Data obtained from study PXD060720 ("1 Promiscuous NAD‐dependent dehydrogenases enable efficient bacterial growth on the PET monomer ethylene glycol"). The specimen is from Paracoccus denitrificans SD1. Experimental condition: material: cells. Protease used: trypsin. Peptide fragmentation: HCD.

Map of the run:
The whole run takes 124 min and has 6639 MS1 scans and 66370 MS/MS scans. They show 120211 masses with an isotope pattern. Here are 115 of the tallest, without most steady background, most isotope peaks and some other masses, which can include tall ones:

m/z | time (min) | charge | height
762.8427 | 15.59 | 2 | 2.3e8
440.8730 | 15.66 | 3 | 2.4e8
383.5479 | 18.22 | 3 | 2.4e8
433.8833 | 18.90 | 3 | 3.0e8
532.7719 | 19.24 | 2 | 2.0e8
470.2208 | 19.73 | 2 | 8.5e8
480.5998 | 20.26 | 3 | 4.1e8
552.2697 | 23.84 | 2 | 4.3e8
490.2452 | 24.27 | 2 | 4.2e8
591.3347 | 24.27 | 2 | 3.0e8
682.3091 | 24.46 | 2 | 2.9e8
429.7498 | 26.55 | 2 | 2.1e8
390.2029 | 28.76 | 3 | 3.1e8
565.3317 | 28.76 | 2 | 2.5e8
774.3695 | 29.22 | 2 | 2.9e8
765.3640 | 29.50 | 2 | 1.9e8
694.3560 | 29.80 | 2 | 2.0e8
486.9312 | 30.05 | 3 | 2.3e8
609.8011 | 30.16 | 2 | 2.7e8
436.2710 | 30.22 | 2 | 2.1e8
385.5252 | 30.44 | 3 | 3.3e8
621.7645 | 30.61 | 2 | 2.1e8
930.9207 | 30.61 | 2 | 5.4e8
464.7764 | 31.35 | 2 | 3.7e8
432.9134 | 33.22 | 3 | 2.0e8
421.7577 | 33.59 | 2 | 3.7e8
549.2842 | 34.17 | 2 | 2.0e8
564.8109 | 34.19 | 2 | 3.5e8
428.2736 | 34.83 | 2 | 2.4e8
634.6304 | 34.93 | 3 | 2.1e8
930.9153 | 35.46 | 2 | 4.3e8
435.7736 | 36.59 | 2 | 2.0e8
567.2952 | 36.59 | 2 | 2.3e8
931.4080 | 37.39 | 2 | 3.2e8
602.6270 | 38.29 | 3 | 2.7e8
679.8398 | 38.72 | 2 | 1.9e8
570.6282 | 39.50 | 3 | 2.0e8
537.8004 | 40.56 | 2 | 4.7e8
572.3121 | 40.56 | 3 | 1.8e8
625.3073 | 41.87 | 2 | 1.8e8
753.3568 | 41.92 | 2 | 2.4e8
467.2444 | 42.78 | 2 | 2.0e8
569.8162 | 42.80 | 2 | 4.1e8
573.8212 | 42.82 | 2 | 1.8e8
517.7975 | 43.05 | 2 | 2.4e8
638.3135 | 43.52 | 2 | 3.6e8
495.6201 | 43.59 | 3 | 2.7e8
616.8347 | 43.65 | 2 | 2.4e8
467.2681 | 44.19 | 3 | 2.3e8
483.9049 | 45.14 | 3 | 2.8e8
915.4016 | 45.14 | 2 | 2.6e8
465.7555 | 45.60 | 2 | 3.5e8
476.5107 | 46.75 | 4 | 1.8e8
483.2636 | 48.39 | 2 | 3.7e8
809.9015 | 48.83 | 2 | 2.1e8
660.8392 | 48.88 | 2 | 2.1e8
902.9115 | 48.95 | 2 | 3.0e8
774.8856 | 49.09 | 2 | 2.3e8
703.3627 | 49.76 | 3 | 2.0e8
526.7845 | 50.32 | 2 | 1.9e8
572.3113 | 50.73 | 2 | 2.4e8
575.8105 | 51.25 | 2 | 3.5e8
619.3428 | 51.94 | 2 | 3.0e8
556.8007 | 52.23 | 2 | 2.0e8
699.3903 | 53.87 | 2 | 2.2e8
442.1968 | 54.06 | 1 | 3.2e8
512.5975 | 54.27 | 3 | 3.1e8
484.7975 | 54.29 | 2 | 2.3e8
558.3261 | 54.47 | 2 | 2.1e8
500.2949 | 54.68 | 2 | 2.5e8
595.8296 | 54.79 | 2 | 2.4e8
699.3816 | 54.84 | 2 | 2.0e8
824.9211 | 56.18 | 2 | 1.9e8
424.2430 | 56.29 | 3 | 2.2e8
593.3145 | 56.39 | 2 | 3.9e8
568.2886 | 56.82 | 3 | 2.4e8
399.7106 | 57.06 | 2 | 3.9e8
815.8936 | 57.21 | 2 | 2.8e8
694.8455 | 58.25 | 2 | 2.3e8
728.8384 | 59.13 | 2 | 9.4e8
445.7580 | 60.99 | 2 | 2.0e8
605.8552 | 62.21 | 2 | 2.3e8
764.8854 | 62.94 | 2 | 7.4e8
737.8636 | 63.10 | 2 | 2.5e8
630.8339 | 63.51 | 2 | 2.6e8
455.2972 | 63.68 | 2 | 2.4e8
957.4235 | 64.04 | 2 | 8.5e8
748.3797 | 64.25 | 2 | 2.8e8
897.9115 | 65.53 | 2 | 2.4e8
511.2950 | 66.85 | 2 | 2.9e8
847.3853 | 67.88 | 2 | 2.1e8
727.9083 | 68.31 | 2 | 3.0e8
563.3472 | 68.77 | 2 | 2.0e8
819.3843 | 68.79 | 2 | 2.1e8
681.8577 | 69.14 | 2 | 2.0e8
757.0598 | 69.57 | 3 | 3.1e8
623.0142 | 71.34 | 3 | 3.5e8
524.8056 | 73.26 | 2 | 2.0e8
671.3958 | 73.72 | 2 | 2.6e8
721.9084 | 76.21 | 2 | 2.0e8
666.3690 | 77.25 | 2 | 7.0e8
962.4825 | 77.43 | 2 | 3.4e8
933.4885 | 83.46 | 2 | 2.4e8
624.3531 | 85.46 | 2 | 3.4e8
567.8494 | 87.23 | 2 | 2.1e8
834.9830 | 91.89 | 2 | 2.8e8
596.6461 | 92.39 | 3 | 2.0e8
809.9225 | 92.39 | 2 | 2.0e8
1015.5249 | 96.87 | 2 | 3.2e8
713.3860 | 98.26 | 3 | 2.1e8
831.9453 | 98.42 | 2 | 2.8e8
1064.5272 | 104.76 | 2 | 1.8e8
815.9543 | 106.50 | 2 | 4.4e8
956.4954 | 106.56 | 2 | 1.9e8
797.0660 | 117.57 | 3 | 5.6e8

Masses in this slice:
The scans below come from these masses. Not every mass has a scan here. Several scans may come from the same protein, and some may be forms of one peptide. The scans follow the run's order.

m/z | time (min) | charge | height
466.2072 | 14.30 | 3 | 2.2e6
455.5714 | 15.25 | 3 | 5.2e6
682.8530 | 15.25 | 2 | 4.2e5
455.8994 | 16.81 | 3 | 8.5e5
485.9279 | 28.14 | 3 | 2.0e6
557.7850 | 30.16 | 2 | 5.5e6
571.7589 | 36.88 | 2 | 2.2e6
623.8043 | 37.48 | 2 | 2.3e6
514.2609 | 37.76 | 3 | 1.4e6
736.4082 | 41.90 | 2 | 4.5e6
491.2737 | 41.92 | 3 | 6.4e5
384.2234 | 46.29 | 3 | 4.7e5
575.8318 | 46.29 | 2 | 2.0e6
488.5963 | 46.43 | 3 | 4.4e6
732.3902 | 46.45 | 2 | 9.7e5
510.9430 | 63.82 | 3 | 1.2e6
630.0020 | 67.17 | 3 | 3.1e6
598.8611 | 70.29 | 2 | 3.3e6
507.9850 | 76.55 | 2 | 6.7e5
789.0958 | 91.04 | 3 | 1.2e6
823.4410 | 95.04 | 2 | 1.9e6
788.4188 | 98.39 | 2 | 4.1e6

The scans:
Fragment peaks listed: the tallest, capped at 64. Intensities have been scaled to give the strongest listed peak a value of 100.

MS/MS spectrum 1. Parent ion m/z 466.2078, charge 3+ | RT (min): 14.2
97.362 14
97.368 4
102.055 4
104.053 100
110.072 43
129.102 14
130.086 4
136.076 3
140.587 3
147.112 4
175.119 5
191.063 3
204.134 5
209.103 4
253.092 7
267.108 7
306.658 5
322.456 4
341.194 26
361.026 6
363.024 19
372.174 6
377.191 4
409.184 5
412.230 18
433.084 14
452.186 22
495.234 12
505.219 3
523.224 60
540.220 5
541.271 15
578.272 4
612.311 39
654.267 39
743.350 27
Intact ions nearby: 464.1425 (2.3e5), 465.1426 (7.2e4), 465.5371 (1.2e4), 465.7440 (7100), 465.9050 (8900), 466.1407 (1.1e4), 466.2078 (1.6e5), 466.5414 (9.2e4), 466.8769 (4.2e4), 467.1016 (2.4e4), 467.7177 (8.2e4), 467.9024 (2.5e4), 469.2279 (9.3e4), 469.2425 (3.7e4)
Annotation: 147.112 [y1+ +K] | 204.134 [y2+ +G] | 341.194 [y3+ +H] | 412.230 [y4+ +A] | 541.271 [y5+ +E] | 612.311 [y6+ +A] | 306.658 [y6++] | 743.350 [y7+ +M] | 372.174 [y7++] | 267.108 [b2+ +HE] | 452.186 [b5+ +GGA] | 523.224 [b6+ +A] | 654.267 [b7+ +M] | 129.102 [y1-H2O+] | 130.086 [y1-NH3+] | 505.219 [b6-H2O+] | 209.103 [int AH] | 409.184 [int AEAH] | 102.055 [Imm-E] | 104.053 [Imm-M] | 110.072 [Imm-H]
Top hit: HEGGAAMMAEAHGK
Est. probability: 99%
From: Thiamine pyrophosphate enzyme TPP binding domain protein (Pden_0633, A1AZQ1)

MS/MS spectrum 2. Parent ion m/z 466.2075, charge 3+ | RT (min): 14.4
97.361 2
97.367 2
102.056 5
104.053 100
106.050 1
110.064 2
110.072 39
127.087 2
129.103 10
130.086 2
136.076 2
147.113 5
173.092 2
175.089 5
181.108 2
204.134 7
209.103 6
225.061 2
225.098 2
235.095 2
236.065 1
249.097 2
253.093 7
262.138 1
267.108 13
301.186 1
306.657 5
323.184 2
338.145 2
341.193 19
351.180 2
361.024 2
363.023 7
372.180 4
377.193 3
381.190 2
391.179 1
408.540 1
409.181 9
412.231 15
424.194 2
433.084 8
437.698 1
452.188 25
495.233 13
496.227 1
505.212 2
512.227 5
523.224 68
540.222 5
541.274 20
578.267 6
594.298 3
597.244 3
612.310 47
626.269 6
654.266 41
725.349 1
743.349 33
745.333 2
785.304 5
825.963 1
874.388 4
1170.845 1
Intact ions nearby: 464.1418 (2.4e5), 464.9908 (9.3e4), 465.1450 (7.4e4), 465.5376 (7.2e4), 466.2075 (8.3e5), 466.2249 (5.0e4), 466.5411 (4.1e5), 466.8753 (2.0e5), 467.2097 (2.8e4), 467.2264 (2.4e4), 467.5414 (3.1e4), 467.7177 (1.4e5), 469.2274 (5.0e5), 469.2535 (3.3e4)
The same precursor as scan 1 and at about the same time. The peaks in common include that scan's y2+, y3+, y4+, y5+, y6+, y6++, y7+ and y7++.
Annotation: 147.113 [y1+ +K] | 204.134 [y2+ +G] | 341.193 [y3+ +H] | 412.231 [y4+ +A] | 541.274 [y5+ +E] | 612.310 [y6+ +A] | 306.657 [y6++] | 743.349 [y7+ +M] | 372.180 [y7++] | 874.388 [y8+ +M] | 437.698 [y8++] | 267.108 [b2+ +HE] | 452.188 [b5+ +GGA] | 523.224 [b6+ +A] | 654.266 [b7+ +M] | 785.304 [b8+ +M] | 597.244 [b12++] | 129.103 [y1-H2O+] | 130.086 [y1-NH3+] | 323.184 [y3-H2O+] | 262.138 [y5-H2O++] | 594.298 [y6-H2O+] | 249.097 [b2-H2O+] | 505.212 [b6-H2O+] | 424.194 [a5+] | 495.233 [a6+] | 626.269 [a7+] | 181.108 [int AH-CO] | 209.103 [int AH] | 338.145 [int EAH] | 409.181 [int AEAH] | 102.056 [Imm-E] | 104.053 [Imm-M] | 110.072 [Imm-H]
Top hit: HEGGAAMMAEAHGK
Est. probability: 99%
From: Thiamine pyrophosphate enzyme TPP binding domain protein (Pden_0633, A1AZQ1)

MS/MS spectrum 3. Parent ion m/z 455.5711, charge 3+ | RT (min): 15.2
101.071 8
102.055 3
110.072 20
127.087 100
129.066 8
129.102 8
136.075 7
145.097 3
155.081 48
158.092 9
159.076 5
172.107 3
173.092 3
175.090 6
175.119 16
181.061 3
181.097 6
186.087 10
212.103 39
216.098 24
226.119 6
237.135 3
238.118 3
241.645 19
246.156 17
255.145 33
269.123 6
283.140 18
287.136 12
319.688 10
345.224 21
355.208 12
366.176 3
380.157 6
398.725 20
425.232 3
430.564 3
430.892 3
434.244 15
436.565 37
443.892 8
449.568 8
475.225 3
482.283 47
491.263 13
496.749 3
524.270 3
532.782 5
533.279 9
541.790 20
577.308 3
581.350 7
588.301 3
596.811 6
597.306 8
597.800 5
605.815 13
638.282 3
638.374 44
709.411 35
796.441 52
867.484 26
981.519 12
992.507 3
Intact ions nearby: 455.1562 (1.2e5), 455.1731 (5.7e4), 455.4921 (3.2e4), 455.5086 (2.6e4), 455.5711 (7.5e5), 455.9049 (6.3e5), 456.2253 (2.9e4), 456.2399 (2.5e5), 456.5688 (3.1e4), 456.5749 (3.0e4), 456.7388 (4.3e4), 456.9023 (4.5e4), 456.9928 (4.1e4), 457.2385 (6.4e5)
Annotation: 175.119 [y1+ +R] | 246.156 [y2+ +A] | 345.224 [y3+ +V] | 482.283 [y4+ +H] | 241.645 [y4++] | 581.350 [y5+ +V] | 638.374 [y6+ +G] | 319.688 [y6++] | 709.411 [y7+ +A] | 355.208 [y7++] | 796.441 [y8+ +S] | 398.725 [y8++] | 867.484 [y9+ +A] | 434.244 [y9++] | 981.519 [y10+ +N] | 491.263 [y10++] | 541.790 [y11++ +T] | 577.308 [y12++ +A] | 605.815 [y13++ +G] | 436.565 [y14+++ +P] | 155.081 [b2+ +GP] | 212.103 [b3+ +G] | 283.140 [b4+ +A] | 158.092 [y1-NH3+] | 532.782 [y11-H2O++] | 533.279 [y11-NH3++] | 596.811 [y13-H2O++] | 597.306 [y13-NH3++] | 366.176 [b5-H2O+] | 638.282 [b8-H2O+] | 127.087 [a2+] | 255.145 [a4+] | 449.568 [precursor-H2O+++] | 101.071 [int GA-CO] | 129.066 [int GA] | 145.097 [int AT-CO] | 159.076 [int AS] | 173.092 [int AT] | 186.087 [int NA] | 216.098 [int TN] | 226.119 [int PGA] | 237.135 [int VH] | 269.123 [int ATN-H2O] | 287.136 [int ATN] | 110.072 [Imm-H]
Top hit: GPGATNASAGVHVAR
Est. probability: 99%
From: Thiamine pyrophosphate enzyme TPP binding domain protein (Pden_0633, A1AZQ1)

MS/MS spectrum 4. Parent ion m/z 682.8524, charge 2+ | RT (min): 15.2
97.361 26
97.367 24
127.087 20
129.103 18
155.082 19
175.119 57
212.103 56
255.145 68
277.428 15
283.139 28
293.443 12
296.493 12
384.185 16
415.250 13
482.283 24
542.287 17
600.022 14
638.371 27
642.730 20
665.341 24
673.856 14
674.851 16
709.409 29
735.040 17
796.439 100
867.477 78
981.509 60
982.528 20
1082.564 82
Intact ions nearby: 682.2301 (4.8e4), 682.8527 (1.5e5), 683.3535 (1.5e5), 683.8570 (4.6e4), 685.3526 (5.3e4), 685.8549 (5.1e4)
The same neutral mass as scan 3, in a different charge state and at about the same time. Recurring here: that scan's b4+, y1+, y4+, y6+, y7+, y8+, y9+ and y10+.
Annotation: 175.119 [y1+ +R] | 482.283 [y4+ +HVA] | 638.371 [y6+ +GV] | 709.409 [y7+ +A] | 796.439 [y8+ +S] | 867.477 [y9+ +A] | 981.509 [y10+ +N] | 1082.564 [y11+ +T] | 155.082 [b2+ +GP] | 212.103 [b3+ +G] | 283.139 [b4+ +A] | 384.185 [b5+ +T] | 127.087 [a2+] | 255.145 [a4+] | 673.856 [precursor-H2O++]
Top hit: GPGATNASAGVHVAR
Est. probability: 99%
From: Thiamine pyrophosphate enzyme TPP binding domain protein (Pden_0633, A1AZQ1)

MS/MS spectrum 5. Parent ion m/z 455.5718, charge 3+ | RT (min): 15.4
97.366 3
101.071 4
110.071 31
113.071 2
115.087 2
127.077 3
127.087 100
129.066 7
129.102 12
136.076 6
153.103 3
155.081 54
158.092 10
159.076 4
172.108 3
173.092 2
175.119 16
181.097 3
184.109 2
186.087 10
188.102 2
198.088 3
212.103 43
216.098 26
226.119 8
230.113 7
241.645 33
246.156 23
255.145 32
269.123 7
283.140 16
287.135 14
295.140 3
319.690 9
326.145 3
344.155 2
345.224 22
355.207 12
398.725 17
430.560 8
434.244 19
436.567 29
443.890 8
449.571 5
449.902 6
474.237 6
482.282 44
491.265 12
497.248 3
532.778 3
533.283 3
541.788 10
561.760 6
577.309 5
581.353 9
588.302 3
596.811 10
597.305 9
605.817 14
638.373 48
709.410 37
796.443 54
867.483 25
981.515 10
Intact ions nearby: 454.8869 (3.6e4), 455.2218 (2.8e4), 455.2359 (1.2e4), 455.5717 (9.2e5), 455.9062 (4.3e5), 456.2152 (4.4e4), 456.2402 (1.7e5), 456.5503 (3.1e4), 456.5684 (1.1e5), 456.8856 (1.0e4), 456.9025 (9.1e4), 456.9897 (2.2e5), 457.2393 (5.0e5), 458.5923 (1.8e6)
The same precursor as scan 3 and at about the same time. Recurring here: that scan's y9+, y9++, y10+, y10++, y11++, y12++, y13++ and y14+++.
Annotation: 175.119 [y1+ +R] | 246.156 [y2+ +A] | 345.224 [y3+ +V] | 482.282 [y4+ +H] | 241.645 [y4++] | 581.353 [y5+ +V] | 638.373 [y6+ +G] | 319.690 [y6++] | 709.410 [y7+ +A] | 355.207 [y7++] | 796.443 [y8+ +S] | 398.725 [y8++] | 867.483 [y9+ +A] | 434.244 [y9++] | 981.515 [y10+ +N] | 491.265 [y10++] | 541.788 [y11++ +T] | 577.309 [y12++ +A] | 605.817 [y13++ +G] | 436.567 [y14+++ +P] | 155.081 [b2+ +GP] | 212.103 [b3+ +G] | 283.140 [b4+ +A] | 158.092 [y1-NH3+] | 532.778 [y11-H2O++] | 596.811 [y13-H2O++] | 597.305 [y13-NH3++] | 127.087 [a2+] | 184.109 [a3+] | 255.145 [a4+] | 449.571 [precursor-H2O+++] | 449.902 [precursor-NH3+++] | 101.071 [int GA-CO] | 129.066 [int GA] | 159.076 [int AS] | 173.092 [int AT] | 186.087 [int NA] | 188.102 [int TN-CO] | 198.088 [int TN-H2O] | 216.098 [int TN] | 226.119 [int PGA] | 230.113 [int GAT] | 269.123 [int ATN-H2O] | 287.135 [int ATN] | 344.155 [int GATN] | 110.071 [Imm-H] | 533.283 [y11-H2O++ isotope]
Top hit: GPGATNASAGVHVAR
Est. probability: 99%
From: Thiamine pyrophosphate enzyme TPP binding domain protein (Pden_0633, A1AZQ1)

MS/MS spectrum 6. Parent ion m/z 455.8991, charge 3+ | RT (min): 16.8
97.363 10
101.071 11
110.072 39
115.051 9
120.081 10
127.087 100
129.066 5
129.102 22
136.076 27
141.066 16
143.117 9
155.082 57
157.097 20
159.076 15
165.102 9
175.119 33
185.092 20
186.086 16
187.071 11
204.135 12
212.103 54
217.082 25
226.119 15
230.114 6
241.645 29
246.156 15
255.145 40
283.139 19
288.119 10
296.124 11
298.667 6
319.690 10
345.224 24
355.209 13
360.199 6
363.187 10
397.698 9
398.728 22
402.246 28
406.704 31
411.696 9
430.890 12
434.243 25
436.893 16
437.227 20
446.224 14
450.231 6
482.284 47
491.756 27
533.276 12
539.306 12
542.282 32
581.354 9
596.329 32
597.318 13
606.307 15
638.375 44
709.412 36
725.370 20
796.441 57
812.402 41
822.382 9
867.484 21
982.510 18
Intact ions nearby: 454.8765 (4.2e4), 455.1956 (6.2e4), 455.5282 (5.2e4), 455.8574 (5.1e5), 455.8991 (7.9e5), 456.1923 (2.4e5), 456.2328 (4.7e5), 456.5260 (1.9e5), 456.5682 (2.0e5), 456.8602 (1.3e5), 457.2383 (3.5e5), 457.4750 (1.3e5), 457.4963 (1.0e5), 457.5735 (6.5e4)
Relative to scan 5, the neutral mass is about 0.98 Da heavier. Shared peaks include scan 5's y6+, y6++, y7+, y7++, y8+, y8++, y9+ and y9++. Shifted by that mass, divided by the ion's charge: that scan's y10+ to 982.510, y10++ to 491.756, y11++ to 542.282, y13++ to 606.307, y14+++ to 436.893.
Annotation: 175.119 [y1+ +R] | 246.156 [y2+ +A] | 345.224 [y3+ +V] | 482.284 [y4+ +H] | 241.645 [y4++] | 581.354 [y5+ +V] | 638.375 [y6+ +G] | 319.690 [y6++] | 709.412 [y7+ +A] | 355.209 [y7++] | 796.441 [y8+ +S] | 398.728 [y8++] | 867.484 [y9+ +A] | 434.243 [y9++] | 982.510 [y10+ +N(deam)] | 491.756 [y10++] | 542.282 [y11++ +T] | 606.307 [y13++ +GA] | 436.893 [y14+++ +P] | 155.082 [b2+ +GP] | 212.103 [b3+ +G] | 283.139 [b4+ +A] | 533.276 [y11-H2O++] | 127.087 [a2+] | 255.145 [a4+] | 450.231 [precursor-NH3+++] | 101.071 [int GA-CO] | 129.066 [int GA] | 129.102 [int GV-CO] | 141.066 [int AS-H2O] | 157.097 [int GV] | 159.076 [int AS] | 187.071 [int N(deam)A] | 217.082 [int TN(deam)] | 226.119 [int PGA] | 230.114 [int GAT] | 288.119 [int ATN(deam)] | 110.072 [Imm-H] | 437.227 [y14+++ isotope]
Top hit: GPGATN(deam)ASAGVHVAR
Est. probability: 99%
From: Thiamine pyrophosphate enzyme TPP binding domain protein (Pden_0633, A1AZQ1)

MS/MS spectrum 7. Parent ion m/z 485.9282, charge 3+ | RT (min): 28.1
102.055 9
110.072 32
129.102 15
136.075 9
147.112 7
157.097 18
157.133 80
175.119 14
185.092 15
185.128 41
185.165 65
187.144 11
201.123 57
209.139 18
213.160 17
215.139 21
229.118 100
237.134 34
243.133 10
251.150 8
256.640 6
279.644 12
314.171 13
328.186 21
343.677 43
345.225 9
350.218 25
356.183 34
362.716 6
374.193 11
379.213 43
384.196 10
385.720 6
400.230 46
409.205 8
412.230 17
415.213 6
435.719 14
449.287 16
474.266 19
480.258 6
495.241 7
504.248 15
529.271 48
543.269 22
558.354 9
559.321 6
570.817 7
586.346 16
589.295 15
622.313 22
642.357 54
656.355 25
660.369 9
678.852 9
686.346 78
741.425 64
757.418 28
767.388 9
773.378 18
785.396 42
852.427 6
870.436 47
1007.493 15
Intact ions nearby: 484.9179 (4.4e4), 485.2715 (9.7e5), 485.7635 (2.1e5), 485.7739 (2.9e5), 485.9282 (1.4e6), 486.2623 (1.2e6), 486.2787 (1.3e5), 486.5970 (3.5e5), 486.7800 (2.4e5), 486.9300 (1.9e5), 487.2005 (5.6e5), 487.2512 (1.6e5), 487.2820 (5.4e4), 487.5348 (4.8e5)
Annotation: 175.119 [y1+ +R] | 345.225 [y3+ +LG] | 474.266 [y4+ +E] | 589.295 [y5+ +D] | 686.346 [y6+ +P] | 343.677 [y6++] | 773.378 [y7+ +S] | 870.436 [y8+ +P] | 435.719 [y8++] | 1007.493 [y9+ +H] | 504.248 [y9++] | 622.313 [y11++ +HV] | 415.213 [y11+++] | 678.852 [y12++ +I] | 213.160 [b2+ +VI] | 350.218 [b3+ +H] | 449.287 [b4+ +V] | 586.346 [b5+ +H] | 385.720 [b7++ +PS] | 852.427 [y8-H2O+] | 495.241 [y9-H2O++] | 185.165 [a2+] | 558.354 [a5+] | 480.258 [precursor-NH3+++] | 374.193 [int HVH] | 102.055 [Imm-E] | 110.072 [Imm-H]
Top hit: VIHVHPSPDELGR
Est. probability: 99%
From: Thiamine pyrophosphate enzyme TPP binding domain protein (Pden_0633, A1AZQ1)
Probable second peptide in the scan: VEVLEGPAR [z=2] - 229.118 [b2+] | 328.186 [b3+] | 400.230 [y4+] | 529.271 [y5+] | 642.357 [y6+] | 741.425 [y7+]

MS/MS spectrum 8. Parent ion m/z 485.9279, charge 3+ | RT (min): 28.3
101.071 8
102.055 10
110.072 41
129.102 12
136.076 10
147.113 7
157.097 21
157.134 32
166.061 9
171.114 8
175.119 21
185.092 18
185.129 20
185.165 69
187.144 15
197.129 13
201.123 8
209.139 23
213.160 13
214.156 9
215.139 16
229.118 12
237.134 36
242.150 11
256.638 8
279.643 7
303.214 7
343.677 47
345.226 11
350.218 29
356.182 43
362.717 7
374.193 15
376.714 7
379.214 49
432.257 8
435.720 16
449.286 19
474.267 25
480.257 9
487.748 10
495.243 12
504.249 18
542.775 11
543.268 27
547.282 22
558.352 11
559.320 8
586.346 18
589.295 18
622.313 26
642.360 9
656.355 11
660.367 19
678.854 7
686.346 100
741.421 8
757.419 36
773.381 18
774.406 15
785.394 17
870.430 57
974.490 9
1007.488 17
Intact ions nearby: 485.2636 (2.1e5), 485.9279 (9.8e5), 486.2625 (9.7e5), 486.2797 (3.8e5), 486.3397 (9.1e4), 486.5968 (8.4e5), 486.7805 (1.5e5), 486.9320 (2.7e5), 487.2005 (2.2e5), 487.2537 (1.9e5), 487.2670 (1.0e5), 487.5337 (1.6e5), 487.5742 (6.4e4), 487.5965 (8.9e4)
Same precursor as scan 7 and at about the same time. Recurring here: scan 7's y6++, y7+, y8+, y8++, y9+, y9++, y11++ and y12++.
Annotation: 175.119 [y1+ +R] | 345.226 [y3+ +LG] | 474.267 [y4+ +E] | 589.295 [y5+ +D] | 686.346 [y6+ +P] | 343.677 [y6++] | 773.381 [y7+ +S] | 870.430 [y8+ +P] | 435.720 [y8++] | 1007.488 [y9+ +H] | 504.249 [y9++] | 622.313 [y11++ +HV] | 678.854 [y12++ +I] | 213.160 [b2+ +VI] | 350.218 [b3+ +H] | 449.286 [b4+ +V] | 586.346 [b5+ +H] | 495.243 [y9-H2O++] | 376.714 [b7-H2O++] | 185.165 [a2+] | 558.352 [a5+] | 480.257 [precursor-NH3+++] | 157.097 [int PS-CO] | 171.114 [int LG] | 185.092 [int PS] | 209.139 [int HV-CO] | 237.134 [int HV] | 374.193 [int HVH] | 102.055 [Imm-E] | 110.072 [Imm-H]
Top hit: VIHVHPSPDELGR
Est. probability: 99%
From: Thiamine pyrophosphate enzyme TPP binding domain protein (Pden_0633, A1AZQ1)

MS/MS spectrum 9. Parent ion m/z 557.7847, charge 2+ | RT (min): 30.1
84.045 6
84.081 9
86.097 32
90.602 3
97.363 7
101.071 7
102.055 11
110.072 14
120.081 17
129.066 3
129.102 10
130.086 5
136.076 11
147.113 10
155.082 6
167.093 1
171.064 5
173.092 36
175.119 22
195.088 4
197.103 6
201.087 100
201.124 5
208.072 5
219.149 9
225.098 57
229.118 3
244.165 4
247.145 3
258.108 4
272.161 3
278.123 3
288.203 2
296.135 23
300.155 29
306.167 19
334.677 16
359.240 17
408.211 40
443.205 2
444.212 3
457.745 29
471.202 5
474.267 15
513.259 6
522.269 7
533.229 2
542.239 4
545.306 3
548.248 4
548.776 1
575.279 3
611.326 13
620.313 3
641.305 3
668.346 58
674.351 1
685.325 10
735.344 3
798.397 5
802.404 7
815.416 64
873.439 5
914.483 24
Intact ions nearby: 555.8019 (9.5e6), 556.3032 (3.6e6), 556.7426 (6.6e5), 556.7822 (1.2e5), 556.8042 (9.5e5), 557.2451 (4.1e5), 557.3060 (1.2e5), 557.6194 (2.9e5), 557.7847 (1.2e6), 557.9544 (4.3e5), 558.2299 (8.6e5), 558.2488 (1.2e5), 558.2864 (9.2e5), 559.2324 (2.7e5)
Annotation: 175.119 [y1+ +R] | 288.203 [y2+ +L] | 359.240 [y3+ +A] | 474.267 [y4+ +D] | 611.326 [y5+ +H] | 306.167 [y5++] | 668.346 [y6+ +G] | 334.677 [y6++] | 815.416 [y7+ +F] | 408.211 [y7++] | 914.483 [y8+ +V] | 457.745 [y8++] | 522.269 [y9++ +E] | 201.087 [b2+ +AE] | 300.155 [b3+ +V] | 641.305 [b6+ +FGH] | 798.397 [y7-NH3+] | 513.259 [y9-H2O++] | 173.092 [a2+] | 272.161 [a3+] | 548.776 [precursor-H2O++] | 167.093 [int GH-CO] | 195.088 [int GH] | 201.124 [int EV-CO] | 219.149 [int VF-CO] | 229.118 [int EV] | 247.145 [int VF] | 84.045 [Imm-E-H2O] | 86.097 [Imm-L/I] | 102.055 [Imm-E] | 110.072 [Imm-H] | 120.081 [Imm-F]
Top hit: AEVFGHDALR
Est. probability: 99%
From: Ribonuclease D (rnd, A1B391)

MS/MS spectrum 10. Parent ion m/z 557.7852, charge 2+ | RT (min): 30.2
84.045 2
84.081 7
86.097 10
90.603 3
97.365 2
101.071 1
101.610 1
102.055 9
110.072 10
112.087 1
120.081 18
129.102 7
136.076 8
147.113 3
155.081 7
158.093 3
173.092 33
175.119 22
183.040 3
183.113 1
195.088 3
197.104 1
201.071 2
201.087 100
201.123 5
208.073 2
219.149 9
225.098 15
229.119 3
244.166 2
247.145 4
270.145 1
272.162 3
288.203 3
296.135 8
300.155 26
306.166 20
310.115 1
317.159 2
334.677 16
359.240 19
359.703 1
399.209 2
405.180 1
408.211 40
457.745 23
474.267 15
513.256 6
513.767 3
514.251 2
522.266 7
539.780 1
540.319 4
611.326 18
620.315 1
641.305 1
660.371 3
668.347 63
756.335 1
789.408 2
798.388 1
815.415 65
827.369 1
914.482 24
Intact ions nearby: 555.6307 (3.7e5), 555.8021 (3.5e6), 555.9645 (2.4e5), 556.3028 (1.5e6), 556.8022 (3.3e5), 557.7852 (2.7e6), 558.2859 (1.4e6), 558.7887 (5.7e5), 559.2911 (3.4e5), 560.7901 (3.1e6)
The same precursor as scan 9 and at about the same time. The peaks in common include scan 9's y5++, y6+, y6++, y7+, y7++, y8+, y8++ and y9++.
Annotation: 175.119 [y1+ +R] | 288.203 [y2+ +L] | 359.240 [y3+ +A] | 474.267 [y4+ +D] | 611.326 [y5+ +H] | 306.166 [y5++] | 668.347 [y6+ +G] | 334.677 [y6++] | 815.415 [y7+ +F] | 408.211 [y7++] | 914.482 [y8+ +V] | 457.745 [y8++] | 522.266 [y9++ +E] | 201.087 [b2+ +AE] | 300.155 [b3+ +V] | 641.305 [b6+ +FGH] | 756.335 [b7+ +D] | 827.369 [b8+ +A] | 158.093 [y1-NH3+] | 798.388 [y7-NH3+] | 399.209 [y7-H2O++] | 513.256 [y9-H2O++] | 405.180 [b8-H2O++] | 173.092 [a2+] | 272.162 [a3+] | 195.088 [int GH] | 201.123 [int EV-CO] | 219.149 [int VF-CO] | 229.119 [int EV] | 247.145 [int VF] | 310.115 [int GHD] | 84.045 [Imm-E-H2O] | 86.097 [Imm-L/I] | 102.055 [Imm-E] | 110.072 [Imm-H] | 112.087 [Imm-R-NH3] | 120.081 [Imm-F]
Top hit: AEVFGHDALR
Est. probability: 99%
From: Ribonuclease D (rnd, A1B391)

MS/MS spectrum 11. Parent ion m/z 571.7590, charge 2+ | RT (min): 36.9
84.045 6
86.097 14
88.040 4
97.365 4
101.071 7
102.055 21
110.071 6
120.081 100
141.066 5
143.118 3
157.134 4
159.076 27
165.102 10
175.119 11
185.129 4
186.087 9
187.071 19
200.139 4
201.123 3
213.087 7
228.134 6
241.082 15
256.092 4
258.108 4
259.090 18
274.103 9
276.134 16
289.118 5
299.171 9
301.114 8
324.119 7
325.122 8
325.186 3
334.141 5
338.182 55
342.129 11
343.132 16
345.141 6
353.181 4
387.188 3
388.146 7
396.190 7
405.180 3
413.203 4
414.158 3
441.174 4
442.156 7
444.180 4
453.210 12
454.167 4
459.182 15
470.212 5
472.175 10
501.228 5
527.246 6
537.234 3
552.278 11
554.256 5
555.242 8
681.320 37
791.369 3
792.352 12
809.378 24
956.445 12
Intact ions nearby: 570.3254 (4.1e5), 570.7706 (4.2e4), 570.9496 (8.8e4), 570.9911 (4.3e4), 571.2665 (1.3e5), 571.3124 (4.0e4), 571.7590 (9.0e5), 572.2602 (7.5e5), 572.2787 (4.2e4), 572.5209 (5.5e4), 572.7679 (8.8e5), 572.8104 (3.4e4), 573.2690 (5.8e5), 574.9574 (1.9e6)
Annotation: 175.119 [y1+ +R] | 338.182 [y2+ +Y] | 453.210 [y3+ +D] | 552.278 [y4+ +V] | 681.320 [y5+ +E] | 809.378 [y6+ +Q] | 956.445 [y7+ +F] | 187.071 [b2+ +DA] | 334.141 [b3+ +F] | 791.369 [y6-H2O+] | 792.352 [y6-NH3+] | 396.190 [y6-H2O++] | 470.212 [y7-NH3++] | 88.040 [a1+] | 159.076 [a2+] | 258.108 [int QE] | 276.134 [int FQ] | 405.180 [int FQE] | 84.045 [Imm-E-H2O] | 101.071 [Imm-Q] | 102.055 [Imm-E] | 120.081 [Imm-F]
Top hit: DAFQEVDYR
Est. probability: 99%
From: Thiamine pyrophosphate enzyme TPP binding domain protein (Pden_0633, A1AZQ1)

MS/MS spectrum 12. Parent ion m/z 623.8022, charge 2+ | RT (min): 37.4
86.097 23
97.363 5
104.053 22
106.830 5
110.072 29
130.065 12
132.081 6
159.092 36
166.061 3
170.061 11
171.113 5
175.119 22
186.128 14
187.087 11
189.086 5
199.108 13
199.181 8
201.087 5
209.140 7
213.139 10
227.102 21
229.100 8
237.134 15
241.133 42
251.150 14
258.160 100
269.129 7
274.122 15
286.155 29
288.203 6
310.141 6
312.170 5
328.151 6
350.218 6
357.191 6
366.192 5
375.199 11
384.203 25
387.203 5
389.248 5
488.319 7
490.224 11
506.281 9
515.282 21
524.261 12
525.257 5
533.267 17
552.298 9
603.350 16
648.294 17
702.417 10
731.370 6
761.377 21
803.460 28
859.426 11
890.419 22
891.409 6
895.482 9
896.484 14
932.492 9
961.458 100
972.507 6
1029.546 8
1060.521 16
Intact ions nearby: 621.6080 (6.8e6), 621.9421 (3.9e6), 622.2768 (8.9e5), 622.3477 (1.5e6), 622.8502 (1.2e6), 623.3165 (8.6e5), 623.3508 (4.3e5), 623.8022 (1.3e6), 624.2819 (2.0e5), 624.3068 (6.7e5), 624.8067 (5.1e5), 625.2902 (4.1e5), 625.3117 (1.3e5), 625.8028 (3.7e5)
Annotation: 175.119 [y1+ +R] | 533.267 [y4+ +QTE] | 648.294 [y5+ +D] | 761.377 [y6+ +I] | 890.419 [y7+ +E] | 961.458 [y8+ +A] | 1060.521 [y9+ +V] | 286.155 [b2+ +WV] | 357.191 [b3+ +A] | 258.160 [a2+] | 171.113 [int VA] | 201.087 [int AE] | 86.097 [Imm-L/I] | 159.092 [Imm-W]
Top hit: WVAEIDQTER
Est. probability: 90%
From: Thiamine pyrophosphate enzyme TPP binding domain protein (Pden_0633, A1AZQ1)

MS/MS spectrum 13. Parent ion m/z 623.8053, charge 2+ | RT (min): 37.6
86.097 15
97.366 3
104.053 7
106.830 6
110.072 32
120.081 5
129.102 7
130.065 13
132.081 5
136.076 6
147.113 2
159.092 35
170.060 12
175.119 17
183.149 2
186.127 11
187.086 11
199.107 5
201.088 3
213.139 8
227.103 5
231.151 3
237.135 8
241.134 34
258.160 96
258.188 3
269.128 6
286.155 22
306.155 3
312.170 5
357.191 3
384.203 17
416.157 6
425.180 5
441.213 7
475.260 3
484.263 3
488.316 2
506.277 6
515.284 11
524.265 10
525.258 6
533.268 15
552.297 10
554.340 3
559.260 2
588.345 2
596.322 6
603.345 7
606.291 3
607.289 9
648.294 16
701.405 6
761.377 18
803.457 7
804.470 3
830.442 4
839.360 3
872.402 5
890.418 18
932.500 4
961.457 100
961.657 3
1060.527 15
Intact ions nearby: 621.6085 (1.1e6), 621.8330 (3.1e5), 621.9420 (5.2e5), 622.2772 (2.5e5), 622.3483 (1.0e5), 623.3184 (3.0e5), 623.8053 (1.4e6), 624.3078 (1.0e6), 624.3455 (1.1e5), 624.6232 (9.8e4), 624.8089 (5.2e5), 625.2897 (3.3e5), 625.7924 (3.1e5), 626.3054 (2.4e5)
The same precursor as scan 12 and at about the same time. The peaks in common include scan 12's b3+, y1+, y4+, y5+, y6+, y7+, y8+ and y9+.
Annotation: 175.119 [y1+ +R] | 533.268 [y4+ +QTE] | 648.294 [y5+ +D] | 761.377 [y6+ +I] | 890.418 [y7+ +E] | 961.457 [y8+ +A] | 1060.527 [y9+ +V] | 286.155 [b2+ +WV] | 357.191 [b3+ +A] | 872.402 [y7-H2O+] | 258.160 [a2+] | 201.088 [int AE] | 86.097 [Imm-L/I] | 159.092 [Imm-W]
Top hit: WVAEIDQTER
Est. probability: 99%
From: Thiamine pyrophosphate enzyme TPP binding domain protein (Pden_0633, A1AZQ1)

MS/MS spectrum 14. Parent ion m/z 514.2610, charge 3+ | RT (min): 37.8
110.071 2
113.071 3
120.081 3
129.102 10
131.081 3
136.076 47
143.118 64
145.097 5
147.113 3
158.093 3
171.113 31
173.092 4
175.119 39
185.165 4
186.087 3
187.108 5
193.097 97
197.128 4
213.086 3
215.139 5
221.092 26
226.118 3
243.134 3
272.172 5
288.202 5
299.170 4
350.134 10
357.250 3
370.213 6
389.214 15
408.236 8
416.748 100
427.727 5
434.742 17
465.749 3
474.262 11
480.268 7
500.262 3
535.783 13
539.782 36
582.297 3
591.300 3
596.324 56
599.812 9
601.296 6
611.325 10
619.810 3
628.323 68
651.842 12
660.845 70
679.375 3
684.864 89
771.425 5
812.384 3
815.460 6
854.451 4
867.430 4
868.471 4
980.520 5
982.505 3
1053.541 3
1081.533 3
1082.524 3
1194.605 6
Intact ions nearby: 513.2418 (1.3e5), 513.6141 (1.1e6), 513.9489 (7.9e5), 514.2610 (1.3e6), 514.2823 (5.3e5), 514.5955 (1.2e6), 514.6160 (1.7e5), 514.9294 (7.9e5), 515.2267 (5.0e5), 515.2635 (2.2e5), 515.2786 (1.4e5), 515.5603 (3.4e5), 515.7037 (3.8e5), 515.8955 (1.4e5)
Annotation: 175.119 [y1+ +R] | 480.268 [y4+ +PHA] | 416.748 [y7++ +PVR] | 474.262 [y8++ +D] | 539.782 [y9++ +M] | 596.324 [y10++ +L] | 660.845 [y11++ +E] | 221.092 [b2+ +GY] | 350.134 [b3+ +E] | 158.093 [y1-NH3+] | 815.460 [y7-NH3+] | 408.236 [y7-NH3++] | 465.749 [y8-NH3++] | 651.842 [y11-H2O++] | 193.097 [a2+] | 197.128 [int PV] | 213.086 [int DP] | 215.139 [int EL-CO] | 243.134 [int EL] | 110.071 [Imm-H] | 136.076 [Imm-Y]
Top hit: GYELMDPVRPHAR
Est. probability: 99%
From: Thiamine pyrophosphate enzyme TPP binding domain protein (Pden_0633, A1AZQ1)

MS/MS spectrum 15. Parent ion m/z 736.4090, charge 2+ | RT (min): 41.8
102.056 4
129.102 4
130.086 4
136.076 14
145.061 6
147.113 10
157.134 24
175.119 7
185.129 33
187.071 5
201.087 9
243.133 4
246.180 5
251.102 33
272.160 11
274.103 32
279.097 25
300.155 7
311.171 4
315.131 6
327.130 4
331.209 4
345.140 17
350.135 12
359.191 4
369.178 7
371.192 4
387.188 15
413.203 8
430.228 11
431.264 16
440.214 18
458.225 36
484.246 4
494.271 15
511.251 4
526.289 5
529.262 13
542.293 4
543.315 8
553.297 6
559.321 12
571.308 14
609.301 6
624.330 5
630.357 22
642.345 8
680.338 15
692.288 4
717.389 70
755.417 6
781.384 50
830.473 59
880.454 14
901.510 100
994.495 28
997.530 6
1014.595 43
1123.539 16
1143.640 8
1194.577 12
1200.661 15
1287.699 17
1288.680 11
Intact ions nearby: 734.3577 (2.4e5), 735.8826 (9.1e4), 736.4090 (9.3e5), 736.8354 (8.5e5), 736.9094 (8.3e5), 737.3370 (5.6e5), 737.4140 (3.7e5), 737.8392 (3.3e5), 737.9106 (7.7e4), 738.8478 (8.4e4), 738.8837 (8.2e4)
Annotation: 147.113 [y1+ +K] | 246.180 [y2+ +V] | 431.264 [y5+ +GGA] | 559.321 [y6+ +Q] | 630.357 [y7+ +A] | 717.389 [y8+ +S] | 830.473 [y9+ +L] | 901.510 [y10+ +A] | 1014.595 [y11+ +I] | 1143.640 [y12+ +E] | 1200.661 [y13+ +G] | 1287.699 [y14+ +S] | 185.129 [b2+ +LA] | 272.160 [b3+ +S] | 458.225 [b5+ +GE] | 571.308 [b6+ +I] | 642.345 [b7+ +A] | 129.102 [y1-H2O+] | 130.086 [y1-NH3+] | 542.293 [y6-NH3+] | 311.171 [b4-H2O+] | 440.214 [b5-H2O+] | 553.297 [b6-H2O+] | 624.330 [b7-H2O+] | 157.134 [a2+] | 430.228 [a5+] | 543.315 [a6+] | 145.061 [int SG] | 187.071 [int GE] | 243.133 [int EI] | 274.103 [int SGE] | 300.155 [int GEI] | 345.140 [int ASGE] | 371.192 [int GEIA] | 387.188 [int SGEI] | 102.056 [Imm-E]
Top hit: LASGEIALSAQGGAVK
Est. probability: 99%
From: Ribonuclease D (rnd, A1B391)

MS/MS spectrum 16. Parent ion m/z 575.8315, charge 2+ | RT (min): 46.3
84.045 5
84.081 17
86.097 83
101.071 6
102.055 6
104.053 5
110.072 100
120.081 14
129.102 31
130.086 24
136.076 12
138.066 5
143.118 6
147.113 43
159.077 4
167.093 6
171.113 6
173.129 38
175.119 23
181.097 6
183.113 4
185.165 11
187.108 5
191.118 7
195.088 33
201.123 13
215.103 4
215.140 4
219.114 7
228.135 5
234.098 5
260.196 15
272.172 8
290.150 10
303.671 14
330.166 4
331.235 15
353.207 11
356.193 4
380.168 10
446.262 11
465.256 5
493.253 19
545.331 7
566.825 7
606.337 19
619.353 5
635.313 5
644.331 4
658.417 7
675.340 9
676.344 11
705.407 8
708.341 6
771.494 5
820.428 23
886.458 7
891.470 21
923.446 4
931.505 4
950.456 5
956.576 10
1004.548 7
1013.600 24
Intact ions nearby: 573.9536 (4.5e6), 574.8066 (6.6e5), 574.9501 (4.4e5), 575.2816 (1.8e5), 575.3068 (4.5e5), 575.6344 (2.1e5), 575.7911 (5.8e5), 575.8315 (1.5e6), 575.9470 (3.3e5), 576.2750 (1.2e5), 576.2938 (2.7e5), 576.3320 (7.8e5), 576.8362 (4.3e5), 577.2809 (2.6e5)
Annotation: 147.113 [y1+ +K] | 260.196 [y2+ +L] | 331.235 [y3+ +A] | 446.262 [y4+ +D] | 545.331 [y5+ +V] | 658.417 [y6+ +L] | 771.494 [y7+ +I] | 956.576 [y9+ +GQ] | 1013.600 [y10+ +G] | 195.088 [b2+ +HG] | 380.168 [b4+ +GQ] | 493.253 [b5+ +I] | 606.337 [b6+ +L] | 303.671 [b6++] | 705.407 [b7+ +V] | 353.207 [b7++] | 820.428 [b8+ +D] | 891.470 [b9+ +A] | 1004.548 [b10+ +L] | 129.102 [y1-H2O+] | 130.086 [y1-NH3+] | 234.098 [b3-H2O+] | 167.093 [a2+] | 465.256 [a5+] | 566.825 [precursor-H2O++] | 187.108 [int VD-CO] | 215.103 [int VD] | 356.193 [int GGQI] | 84.045 [Imm-Q-NH3] | 84.081 [Imm-K-NH3] | 86.097 [Imm-L/I] | 101.071 [Imm-Q] | 110.072 [Imm-H]
Top hit: HGGQILVDALK
Est. probability: 99%
From: Thiamine pyrophosphate enzyme TPP binding domain protein (Pden_0633, A1AZQ1)

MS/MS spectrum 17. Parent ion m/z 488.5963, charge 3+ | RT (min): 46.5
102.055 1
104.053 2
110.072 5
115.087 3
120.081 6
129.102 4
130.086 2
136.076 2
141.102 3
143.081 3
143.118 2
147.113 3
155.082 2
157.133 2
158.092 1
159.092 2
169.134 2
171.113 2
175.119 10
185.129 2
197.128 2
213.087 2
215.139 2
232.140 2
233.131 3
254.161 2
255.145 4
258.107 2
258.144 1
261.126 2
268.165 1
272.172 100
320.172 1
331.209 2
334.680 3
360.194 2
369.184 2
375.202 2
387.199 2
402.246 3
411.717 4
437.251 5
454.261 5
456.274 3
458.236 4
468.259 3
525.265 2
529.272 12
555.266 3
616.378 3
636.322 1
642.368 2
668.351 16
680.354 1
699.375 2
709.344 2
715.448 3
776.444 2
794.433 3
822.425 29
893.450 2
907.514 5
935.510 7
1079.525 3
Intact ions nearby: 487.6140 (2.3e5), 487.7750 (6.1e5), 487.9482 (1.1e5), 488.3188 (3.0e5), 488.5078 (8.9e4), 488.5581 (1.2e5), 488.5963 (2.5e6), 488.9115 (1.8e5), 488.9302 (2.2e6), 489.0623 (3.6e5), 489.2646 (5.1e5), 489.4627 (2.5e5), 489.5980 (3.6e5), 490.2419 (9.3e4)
Annotation: 175.119 [y1+ +R] | 272.172 [y2+ +P] | 387.199 [y3+ +D] | 458.236 [y4+ +A] | 529.272 [y5+ +A] | 699.375 [y7+ +GL] | 456.274 [b3+ +LWR] | 668.351 [b5+ +PD] | 334.680 [b5++] | 822.425 [b7+ +PG] | 411.717 [b7++] | 935.510 [b8+ +L] | 468.259 [b8++] | 158.092 [y1-NH3+] | 254.161 [y2-H2O+] | 255.145 [y2-NH3+] | 369.184 [y3-H2O+] | 893.450 [y9-H2O+] | 794.433 [a7+] | 907.514 [a8+] | 115.087 [int AA-CO] | 143.081 [int AA] | 143.118 [int GL-CO] | 155.082 [int PG] | 157.133 [int LA-CO] | 171.113 [int GL] | 185.129 [int LA] | 213.087 [int PD] | 258.107 [int AAD] | 268.165 [int PGL] | 525.265 [int PGLAAD] | 555.266 [int WRPD] | 159.092 [Imm-W]
Top hit: LWRPDPGLAADPR
Est. probability: 99%
From: Thiamine pyrophosphate enzyme TPP binding domain protein (Pden_0633, A1AZQ1)

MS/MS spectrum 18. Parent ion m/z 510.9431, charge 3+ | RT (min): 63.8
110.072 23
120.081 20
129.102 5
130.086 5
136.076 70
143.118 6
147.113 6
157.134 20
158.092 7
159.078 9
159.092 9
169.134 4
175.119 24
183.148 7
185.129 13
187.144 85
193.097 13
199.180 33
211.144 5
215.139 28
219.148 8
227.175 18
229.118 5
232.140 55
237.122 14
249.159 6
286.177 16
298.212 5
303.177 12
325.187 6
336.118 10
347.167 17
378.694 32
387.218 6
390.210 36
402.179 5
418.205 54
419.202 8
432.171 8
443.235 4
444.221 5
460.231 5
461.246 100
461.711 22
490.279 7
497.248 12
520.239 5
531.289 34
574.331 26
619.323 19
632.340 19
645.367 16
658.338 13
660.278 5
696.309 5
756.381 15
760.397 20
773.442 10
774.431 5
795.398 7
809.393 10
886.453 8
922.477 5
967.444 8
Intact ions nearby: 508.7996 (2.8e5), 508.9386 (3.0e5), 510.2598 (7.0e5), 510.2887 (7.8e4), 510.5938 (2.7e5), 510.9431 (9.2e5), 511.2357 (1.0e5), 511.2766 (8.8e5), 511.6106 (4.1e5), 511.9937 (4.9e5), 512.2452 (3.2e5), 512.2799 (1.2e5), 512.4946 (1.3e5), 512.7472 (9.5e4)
Annotation: 175.119 [y1+ +R] | 303.177 [y3+ +GA] | 390.210 [y4+ +S] | 461.246 [y5+ +A] | 574.331 [y6+ +I] | 645.367 [y7+ +A] | 760.397 [y8+ +D] | 227.175 [b2+ +LI] | 298.212 [b3+ +A] | 658.338 [b7+] | 886.453 [b9+ +LD] | 158.092 [y1-NH3+] | 443.235 [y5-H2O+] | 444.221 [y5-NH3+] | 199.180 [a2+]
Top hit: LIASASDLDAIASGAR
Est. probability: 99%
From: Ribonuclease D (rnd, A1B391)
Probable second peptide in the scan: TIALYGDYTLADGR [z=3] - 215.139 [b2+] | 232.140 [y2+] | 286.177 [b3+] | 347.167 [y3+] | 418.205 [y4+] | 531.289 [y5+] | 632.340 [y6+] | 795.398 [y7+] | 967.444 [y9+]

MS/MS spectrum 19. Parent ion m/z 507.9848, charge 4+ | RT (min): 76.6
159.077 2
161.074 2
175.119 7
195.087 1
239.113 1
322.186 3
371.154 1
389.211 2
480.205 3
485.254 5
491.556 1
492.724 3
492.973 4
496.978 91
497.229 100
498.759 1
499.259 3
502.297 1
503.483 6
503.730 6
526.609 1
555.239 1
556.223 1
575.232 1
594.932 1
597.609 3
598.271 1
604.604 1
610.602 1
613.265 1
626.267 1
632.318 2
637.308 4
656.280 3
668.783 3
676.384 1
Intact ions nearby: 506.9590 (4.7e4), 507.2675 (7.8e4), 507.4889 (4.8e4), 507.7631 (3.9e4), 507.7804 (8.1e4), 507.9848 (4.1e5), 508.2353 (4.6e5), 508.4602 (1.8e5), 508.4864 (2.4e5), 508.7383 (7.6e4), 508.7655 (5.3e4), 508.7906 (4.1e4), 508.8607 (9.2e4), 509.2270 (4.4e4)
Annotation: nothing assigned
Top hit: no reliable match

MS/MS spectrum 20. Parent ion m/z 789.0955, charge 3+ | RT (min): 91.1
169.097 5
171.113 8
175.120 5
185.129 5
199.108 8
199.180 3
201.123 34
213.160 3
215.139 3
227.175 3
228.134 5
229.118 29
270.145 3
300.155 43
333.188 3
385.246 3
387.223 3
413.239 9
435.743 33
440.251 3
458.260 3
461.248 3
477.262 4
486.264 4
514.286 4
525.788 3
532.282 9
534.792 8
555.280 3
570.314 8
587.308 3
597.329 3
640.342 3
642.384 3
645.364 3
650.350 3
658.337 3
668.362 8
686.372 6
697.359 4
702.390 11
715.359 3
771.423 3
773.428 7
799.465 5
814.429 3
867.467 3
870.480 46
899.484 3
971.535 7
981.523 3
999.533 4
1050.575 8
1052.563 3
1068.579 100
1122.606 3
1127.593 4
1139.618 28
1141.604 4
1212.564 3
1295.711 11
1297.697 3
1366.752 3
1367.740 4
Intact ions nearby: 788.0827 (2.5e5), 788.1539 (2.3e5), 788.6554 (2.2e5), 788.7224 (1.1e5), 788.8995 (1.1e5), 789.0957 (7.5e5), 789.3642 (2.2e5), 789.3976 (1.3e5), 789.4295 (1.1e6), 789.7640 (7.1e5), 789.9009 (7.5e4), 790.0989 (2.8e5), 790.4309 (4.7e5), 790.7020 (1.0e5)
Annotation: nothing assigned
Top hit: unknown

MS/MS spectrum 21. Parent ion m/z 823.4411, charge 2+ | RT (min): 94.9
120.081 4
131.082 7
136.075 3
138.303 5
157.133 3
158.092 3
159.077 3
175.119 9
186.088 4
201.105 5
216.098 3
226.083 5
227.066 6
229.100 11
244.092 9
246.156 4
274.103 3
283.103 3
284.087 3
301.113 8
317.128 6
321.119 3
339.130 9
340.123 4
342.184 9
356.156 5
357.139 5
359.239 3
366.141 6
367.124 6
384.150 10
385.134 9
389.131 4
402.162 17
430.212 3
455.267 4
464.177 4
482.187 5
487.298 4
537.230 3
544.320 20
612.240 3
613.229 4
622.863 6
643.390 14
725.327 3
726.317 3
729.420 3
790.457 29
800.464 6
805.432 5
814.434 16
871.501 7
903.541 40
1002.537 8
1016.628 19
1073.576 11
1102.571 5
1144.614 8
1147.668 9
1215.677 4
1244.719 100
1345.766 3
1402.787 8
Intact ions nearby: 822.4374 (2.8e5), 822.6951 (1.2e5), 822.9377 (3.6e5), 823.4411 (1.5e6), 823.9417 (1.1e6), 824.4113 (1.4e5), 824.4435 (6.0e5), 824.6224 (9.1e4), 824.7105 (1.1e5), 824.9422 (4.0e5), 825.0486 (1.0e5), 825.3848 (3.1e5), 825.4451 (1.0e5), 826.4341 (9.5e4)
Annotation: 175.119 [y1+ +R] | 246.156 [y2+ +A] | 359.239 [y3+ +I] | 487.298 [y4+ +Q] | 544.320 [y5+ +G] | 643.390 [y6+ +V] | 790.457 [y7+ +F] | 903.541 [y8+ +L] | 1016.628 [y9+ +I] | 1147.668 [y10+ +M] | 1244.719 [y11+ +P] | 622.863 [y11++] | 1345.766 [y12+ +T] | 1402.787 [y13+ +G] | 244.092 [b2+ +QD] | 301.113 [b3+ +G] | 402.162 [b4+ +T] | 158.092 [y1-NH3+] | 226.083 [b2-H2O+] | 227.066 [b2-NH3+] | 283.103 [b3-H2O+] | 284.087 [b3-NH3+] | 384.150 [b4-H2O+] | 385.134 [b4-NH3+] | 482.187 [b5-NH3+] | 612.240 [b6-H2O+] | 613.229 [b6-NH3+] | 725.327 [b7-H2O+] | 726.317 [b7-NH3+] | 216.098 [a2+] | 814.434 [precursor-H2O++] | 131.082 [int GT-CO] | 159.077 [int GT] | 186.088 [int GQ] | 201.105 [int PM-CO] | 229.100 [int PM] | 274.103 [int DGT] | 342.184 [int PMI] | 455.267 [int PMIL] | 120.081 [Imm-F]
Top hit: QDGTPMILFVGQIAR
Est. probability: 99%
From: Thiamine pyrophosphate enzyme TPP binding domain protein (Pden_0633, A1AZQ1)

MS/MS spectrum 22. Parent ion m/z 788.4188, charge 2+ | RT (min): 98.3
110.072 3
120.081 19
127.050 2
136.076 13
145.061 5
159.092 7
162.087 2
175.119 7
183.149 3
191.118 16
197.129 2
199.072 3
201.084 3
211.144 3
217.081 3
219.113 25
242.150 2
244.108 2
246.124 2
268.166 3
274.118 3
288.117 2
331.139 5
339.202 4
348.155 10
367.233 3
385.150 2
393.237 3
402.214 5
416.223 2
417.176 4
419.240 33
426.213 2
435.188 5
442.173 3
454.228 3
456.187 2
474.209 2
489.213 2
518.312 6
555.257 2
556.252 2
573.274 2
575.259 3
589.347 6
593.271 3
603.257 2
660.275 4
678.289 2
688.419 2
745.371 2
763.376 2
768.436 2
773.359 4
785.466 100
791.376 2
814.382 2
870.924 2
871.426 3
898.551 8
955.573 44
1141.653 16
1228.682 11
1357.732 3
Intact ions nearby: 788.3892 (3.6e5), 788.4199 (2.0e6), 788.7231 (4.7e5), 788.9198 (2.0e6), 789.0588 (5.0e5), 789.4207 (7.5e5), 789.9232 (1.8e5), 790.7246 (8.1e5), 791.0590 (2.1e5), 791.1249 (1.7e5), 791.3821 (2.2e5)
Annotation: 175.119 [y1+ +R] | 419.240 [y3+ +PF] | 518.312 [y4+ +V] | 589.347 [y5+ +A] | 688.419 [y6+ +V] | 785.466 [y7+ +P] | 393.237 [y7++] | 898.551 [y8+ +L] | 955.573 [y9+ +G] | 1141.653 [y10+ +W] | 1228.682 [y11+ +S] | 1357.732 [y12+ +E] | 219.113 [b2+ +FA] | 348.155 [b3+ +E] | 435.188 [b4+ +S] | 678.289 [b6+ +WG] | 791.376 [b7+ +L] | 402.214 [y3-NH3+] | 768.436 [y7-NH3+] | 417.176 [b4-H2O+] | 603.257 [b5-H2O+] | 660.275 [b6-H2O+] | 773.359 [b7-H2O+] | 191.118 [a2+] | 763.376 [a7+] | 183.149 [int LP-CO] | 197.129 [int PV] | 199.072 [int ES-H2O] | 211.144 [int LP] | 217.081 [int ES] | 244.108 [int WG] | 246.124 [int SW-CO] | 268.166 [int GLP] | 274.118 [int SW] | 288.117 [int AES] | 331.139 [int SWG] | 367.233 [int GLPV] | 120.081 [Imm-F] | 159.092 [Imm-W]
Top hit: FAESWGLPVAVPFR
Est. probability: 99%
From: Thiamine pyrophosphate enzyme TPP binding domain protein (Pden_0633, A1AZQ1)

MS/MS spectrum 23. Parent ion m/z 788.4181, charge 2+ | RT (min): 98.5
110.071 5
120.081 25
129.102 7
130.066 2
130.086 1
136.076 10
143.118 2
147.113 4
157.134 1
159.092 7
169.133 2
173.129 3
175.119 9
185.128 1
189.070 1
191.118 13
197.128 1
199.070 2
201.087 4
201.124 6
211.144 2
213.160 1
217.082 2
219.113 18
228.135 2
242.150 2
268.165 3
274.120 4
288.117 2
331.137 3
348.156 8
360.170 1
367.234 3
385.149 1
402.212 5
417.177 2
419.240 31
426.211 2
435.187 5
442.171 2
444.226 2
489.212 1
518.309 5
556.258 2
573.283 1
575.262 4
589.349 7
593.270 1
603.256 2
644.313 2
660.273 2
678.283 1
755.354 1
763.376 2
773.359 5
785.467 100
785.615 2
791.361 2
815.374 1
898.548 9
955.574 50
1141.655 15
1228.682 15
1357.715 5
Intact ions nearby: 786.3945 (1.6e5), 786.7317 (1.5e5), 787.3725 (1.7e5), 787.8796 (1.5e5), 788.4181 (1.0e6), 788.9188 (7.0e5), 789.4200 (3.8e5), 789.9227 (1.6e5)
Same precursor as scan 22 and at about the same time. Shared peaks include that scan's y4+, y5+, y7+, y8+, y9+, y10+, y11+ and y12+.
Annotation: 175.119 [y1+ +R] | 419.240 [y3+ +PF] | 518.309 [y4+ +V] | 589.349 [y5+ +A] | 785.467 [y7+ +PV] | 898.548 [y8+ +L] | 955.574 [y9+ +G] | 1141.655 [y10+ +W] | 1228.682 [y11+ +S] | 1357.715 [y12+ +E] | 219.113 [b2+ +FA] | 348.156 [b3+ +E] | 435.187 [b4+ +S] | 678.283 [b6+ +WG] | 402.212 [y3-NH3+] | 417.177 [b4-H2O+] | 603.256 [b5-H2O+] | 660.273 [b6-H2O+] | 773.359 [b7-H2O+] | 191.118 [a2+] | 169.133 [int PV-CO] | 197.128 [int PV] | 199.070 [int ES-H2O] | 201.087 [int AE] | 211.144 [int LP] | 217.082 [int ES] | 268.165 [int GLP] | 274.120 [int SW] | 288.117 [int AES] | 331.137 [int SWG] | 367.234 [int GLPV] | 444.226 [int SWGL] | 120.081 [Imm-F] | 159.092 [Imm-W]
Top hit: FAESWGLPVAVPFR
Est. probability: 99%
From: Thiamine pyrophosphate enzyme TPP binding domain protein (Pden_0633, A1AZQ1)

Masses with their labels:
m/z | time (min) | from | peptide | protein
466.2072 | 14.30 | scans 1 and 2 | HEGGAAMMAEAHGK | Thiamine pyrophosphate enzyme TPP binding domain protein (A1AZQ1)
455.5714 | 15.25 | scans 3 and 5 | GPGATNASAGVHVAR | Thiamine pyrophosphate enzyme TPP binding domain protein (A1AZQ1)
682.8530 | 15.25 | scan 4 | GPGATNASAGVHVAR | Thiamine pyrophosphate enzyme TPP binding domain protein (A1AZQ1)
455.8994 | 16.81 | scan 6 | GPGATN(deam)ASAGVHVAR | Thiamine pyrophosphate enzyme TPP binding domain protein (A1AZQ1)
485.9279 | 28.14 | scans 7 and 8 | VIHVHPSPDELGR | Thiamine pyrophosphate enzyme TPP binding domain protein (A1AZQ1)
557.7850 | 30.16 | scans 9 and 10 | AEVFGHDALR | rnd
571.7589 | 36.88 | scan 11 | DAFQEVDYR | Thiamine pyrophosphate enzyme TPP binding domain protein (A1AZQ1)
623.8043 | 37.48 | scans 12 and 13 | WVAEIDQTER | Thiamine pyrophosphate enzyme TPP binding domain protein (A1AZQ1)
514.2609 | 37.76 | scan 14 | GYELMDPVRPHAR | Thiamine pyrophosphate enzyme TPP binding domain protein (A1AZQ1)
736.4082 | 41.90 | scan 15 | LASGEIALSAQGGAVK | rnd
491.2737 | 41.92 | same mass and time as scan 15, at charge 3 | LASGEIALSAQGGAVK | rnd
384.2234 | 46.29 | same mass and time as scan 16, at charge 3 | HGGQILVDALK | Thiamine pyrophosphate enzyme TPP binding domain protein (A1AZQ1)
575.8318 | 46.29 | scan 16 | HGGQILVDALK | Thiamine pyrophosphate enzyme TPP binding domain protein (A1AZQ1)
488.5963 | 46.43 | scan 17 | LWRPDPGLAADPR | Thiamine pyrophosphate enzyme TPP binding domain protein (A1AZQ1)
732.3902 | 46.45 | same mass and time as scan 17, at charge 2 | LWRPDPGLAADPR | Thiamine pyrophosphate enzyme TPP binding domain protein (A1AZQ1)
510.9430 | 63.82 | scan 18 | LIASASDLDAIASGAR | rnd
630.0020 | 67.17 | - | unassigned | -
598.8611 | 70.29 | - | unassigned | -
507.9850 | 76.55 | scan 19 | unassigned | -
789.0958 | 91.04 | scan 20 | unassigned | -
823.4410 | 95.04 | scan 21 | QDGTPMILFVGQIAR | Thiamine pyrophosphate enzyme TPP binding domain protein (A1AZQ1)
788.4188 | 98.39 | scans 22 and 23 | FAESWGLPVAVPFR | Thiamine pyrophosphate enzyme TPP binding domain protein (A1AZQ1)

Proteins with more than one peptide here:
- Scans 1, 2, 3, 4, 5, 6, 7, 8, 11, 12, 13, 14, 16, 17, 21, 22 and 23: 10 peptides of Thiamine pyrophosphate enzyme TPP binding domain protein (Pden_0633, A1AZQ1). These scans cover residues 3-13, 47-60, 73-102, 108-116, 125-134, 220-233 and 281-319 of its 553 residues.
- Scans 9, 10, 15 and 18: 3 peptides of Ribonuclease D (rnd, A1B391). These scans cover residues 346-361 and 371-396 of its 401 residues.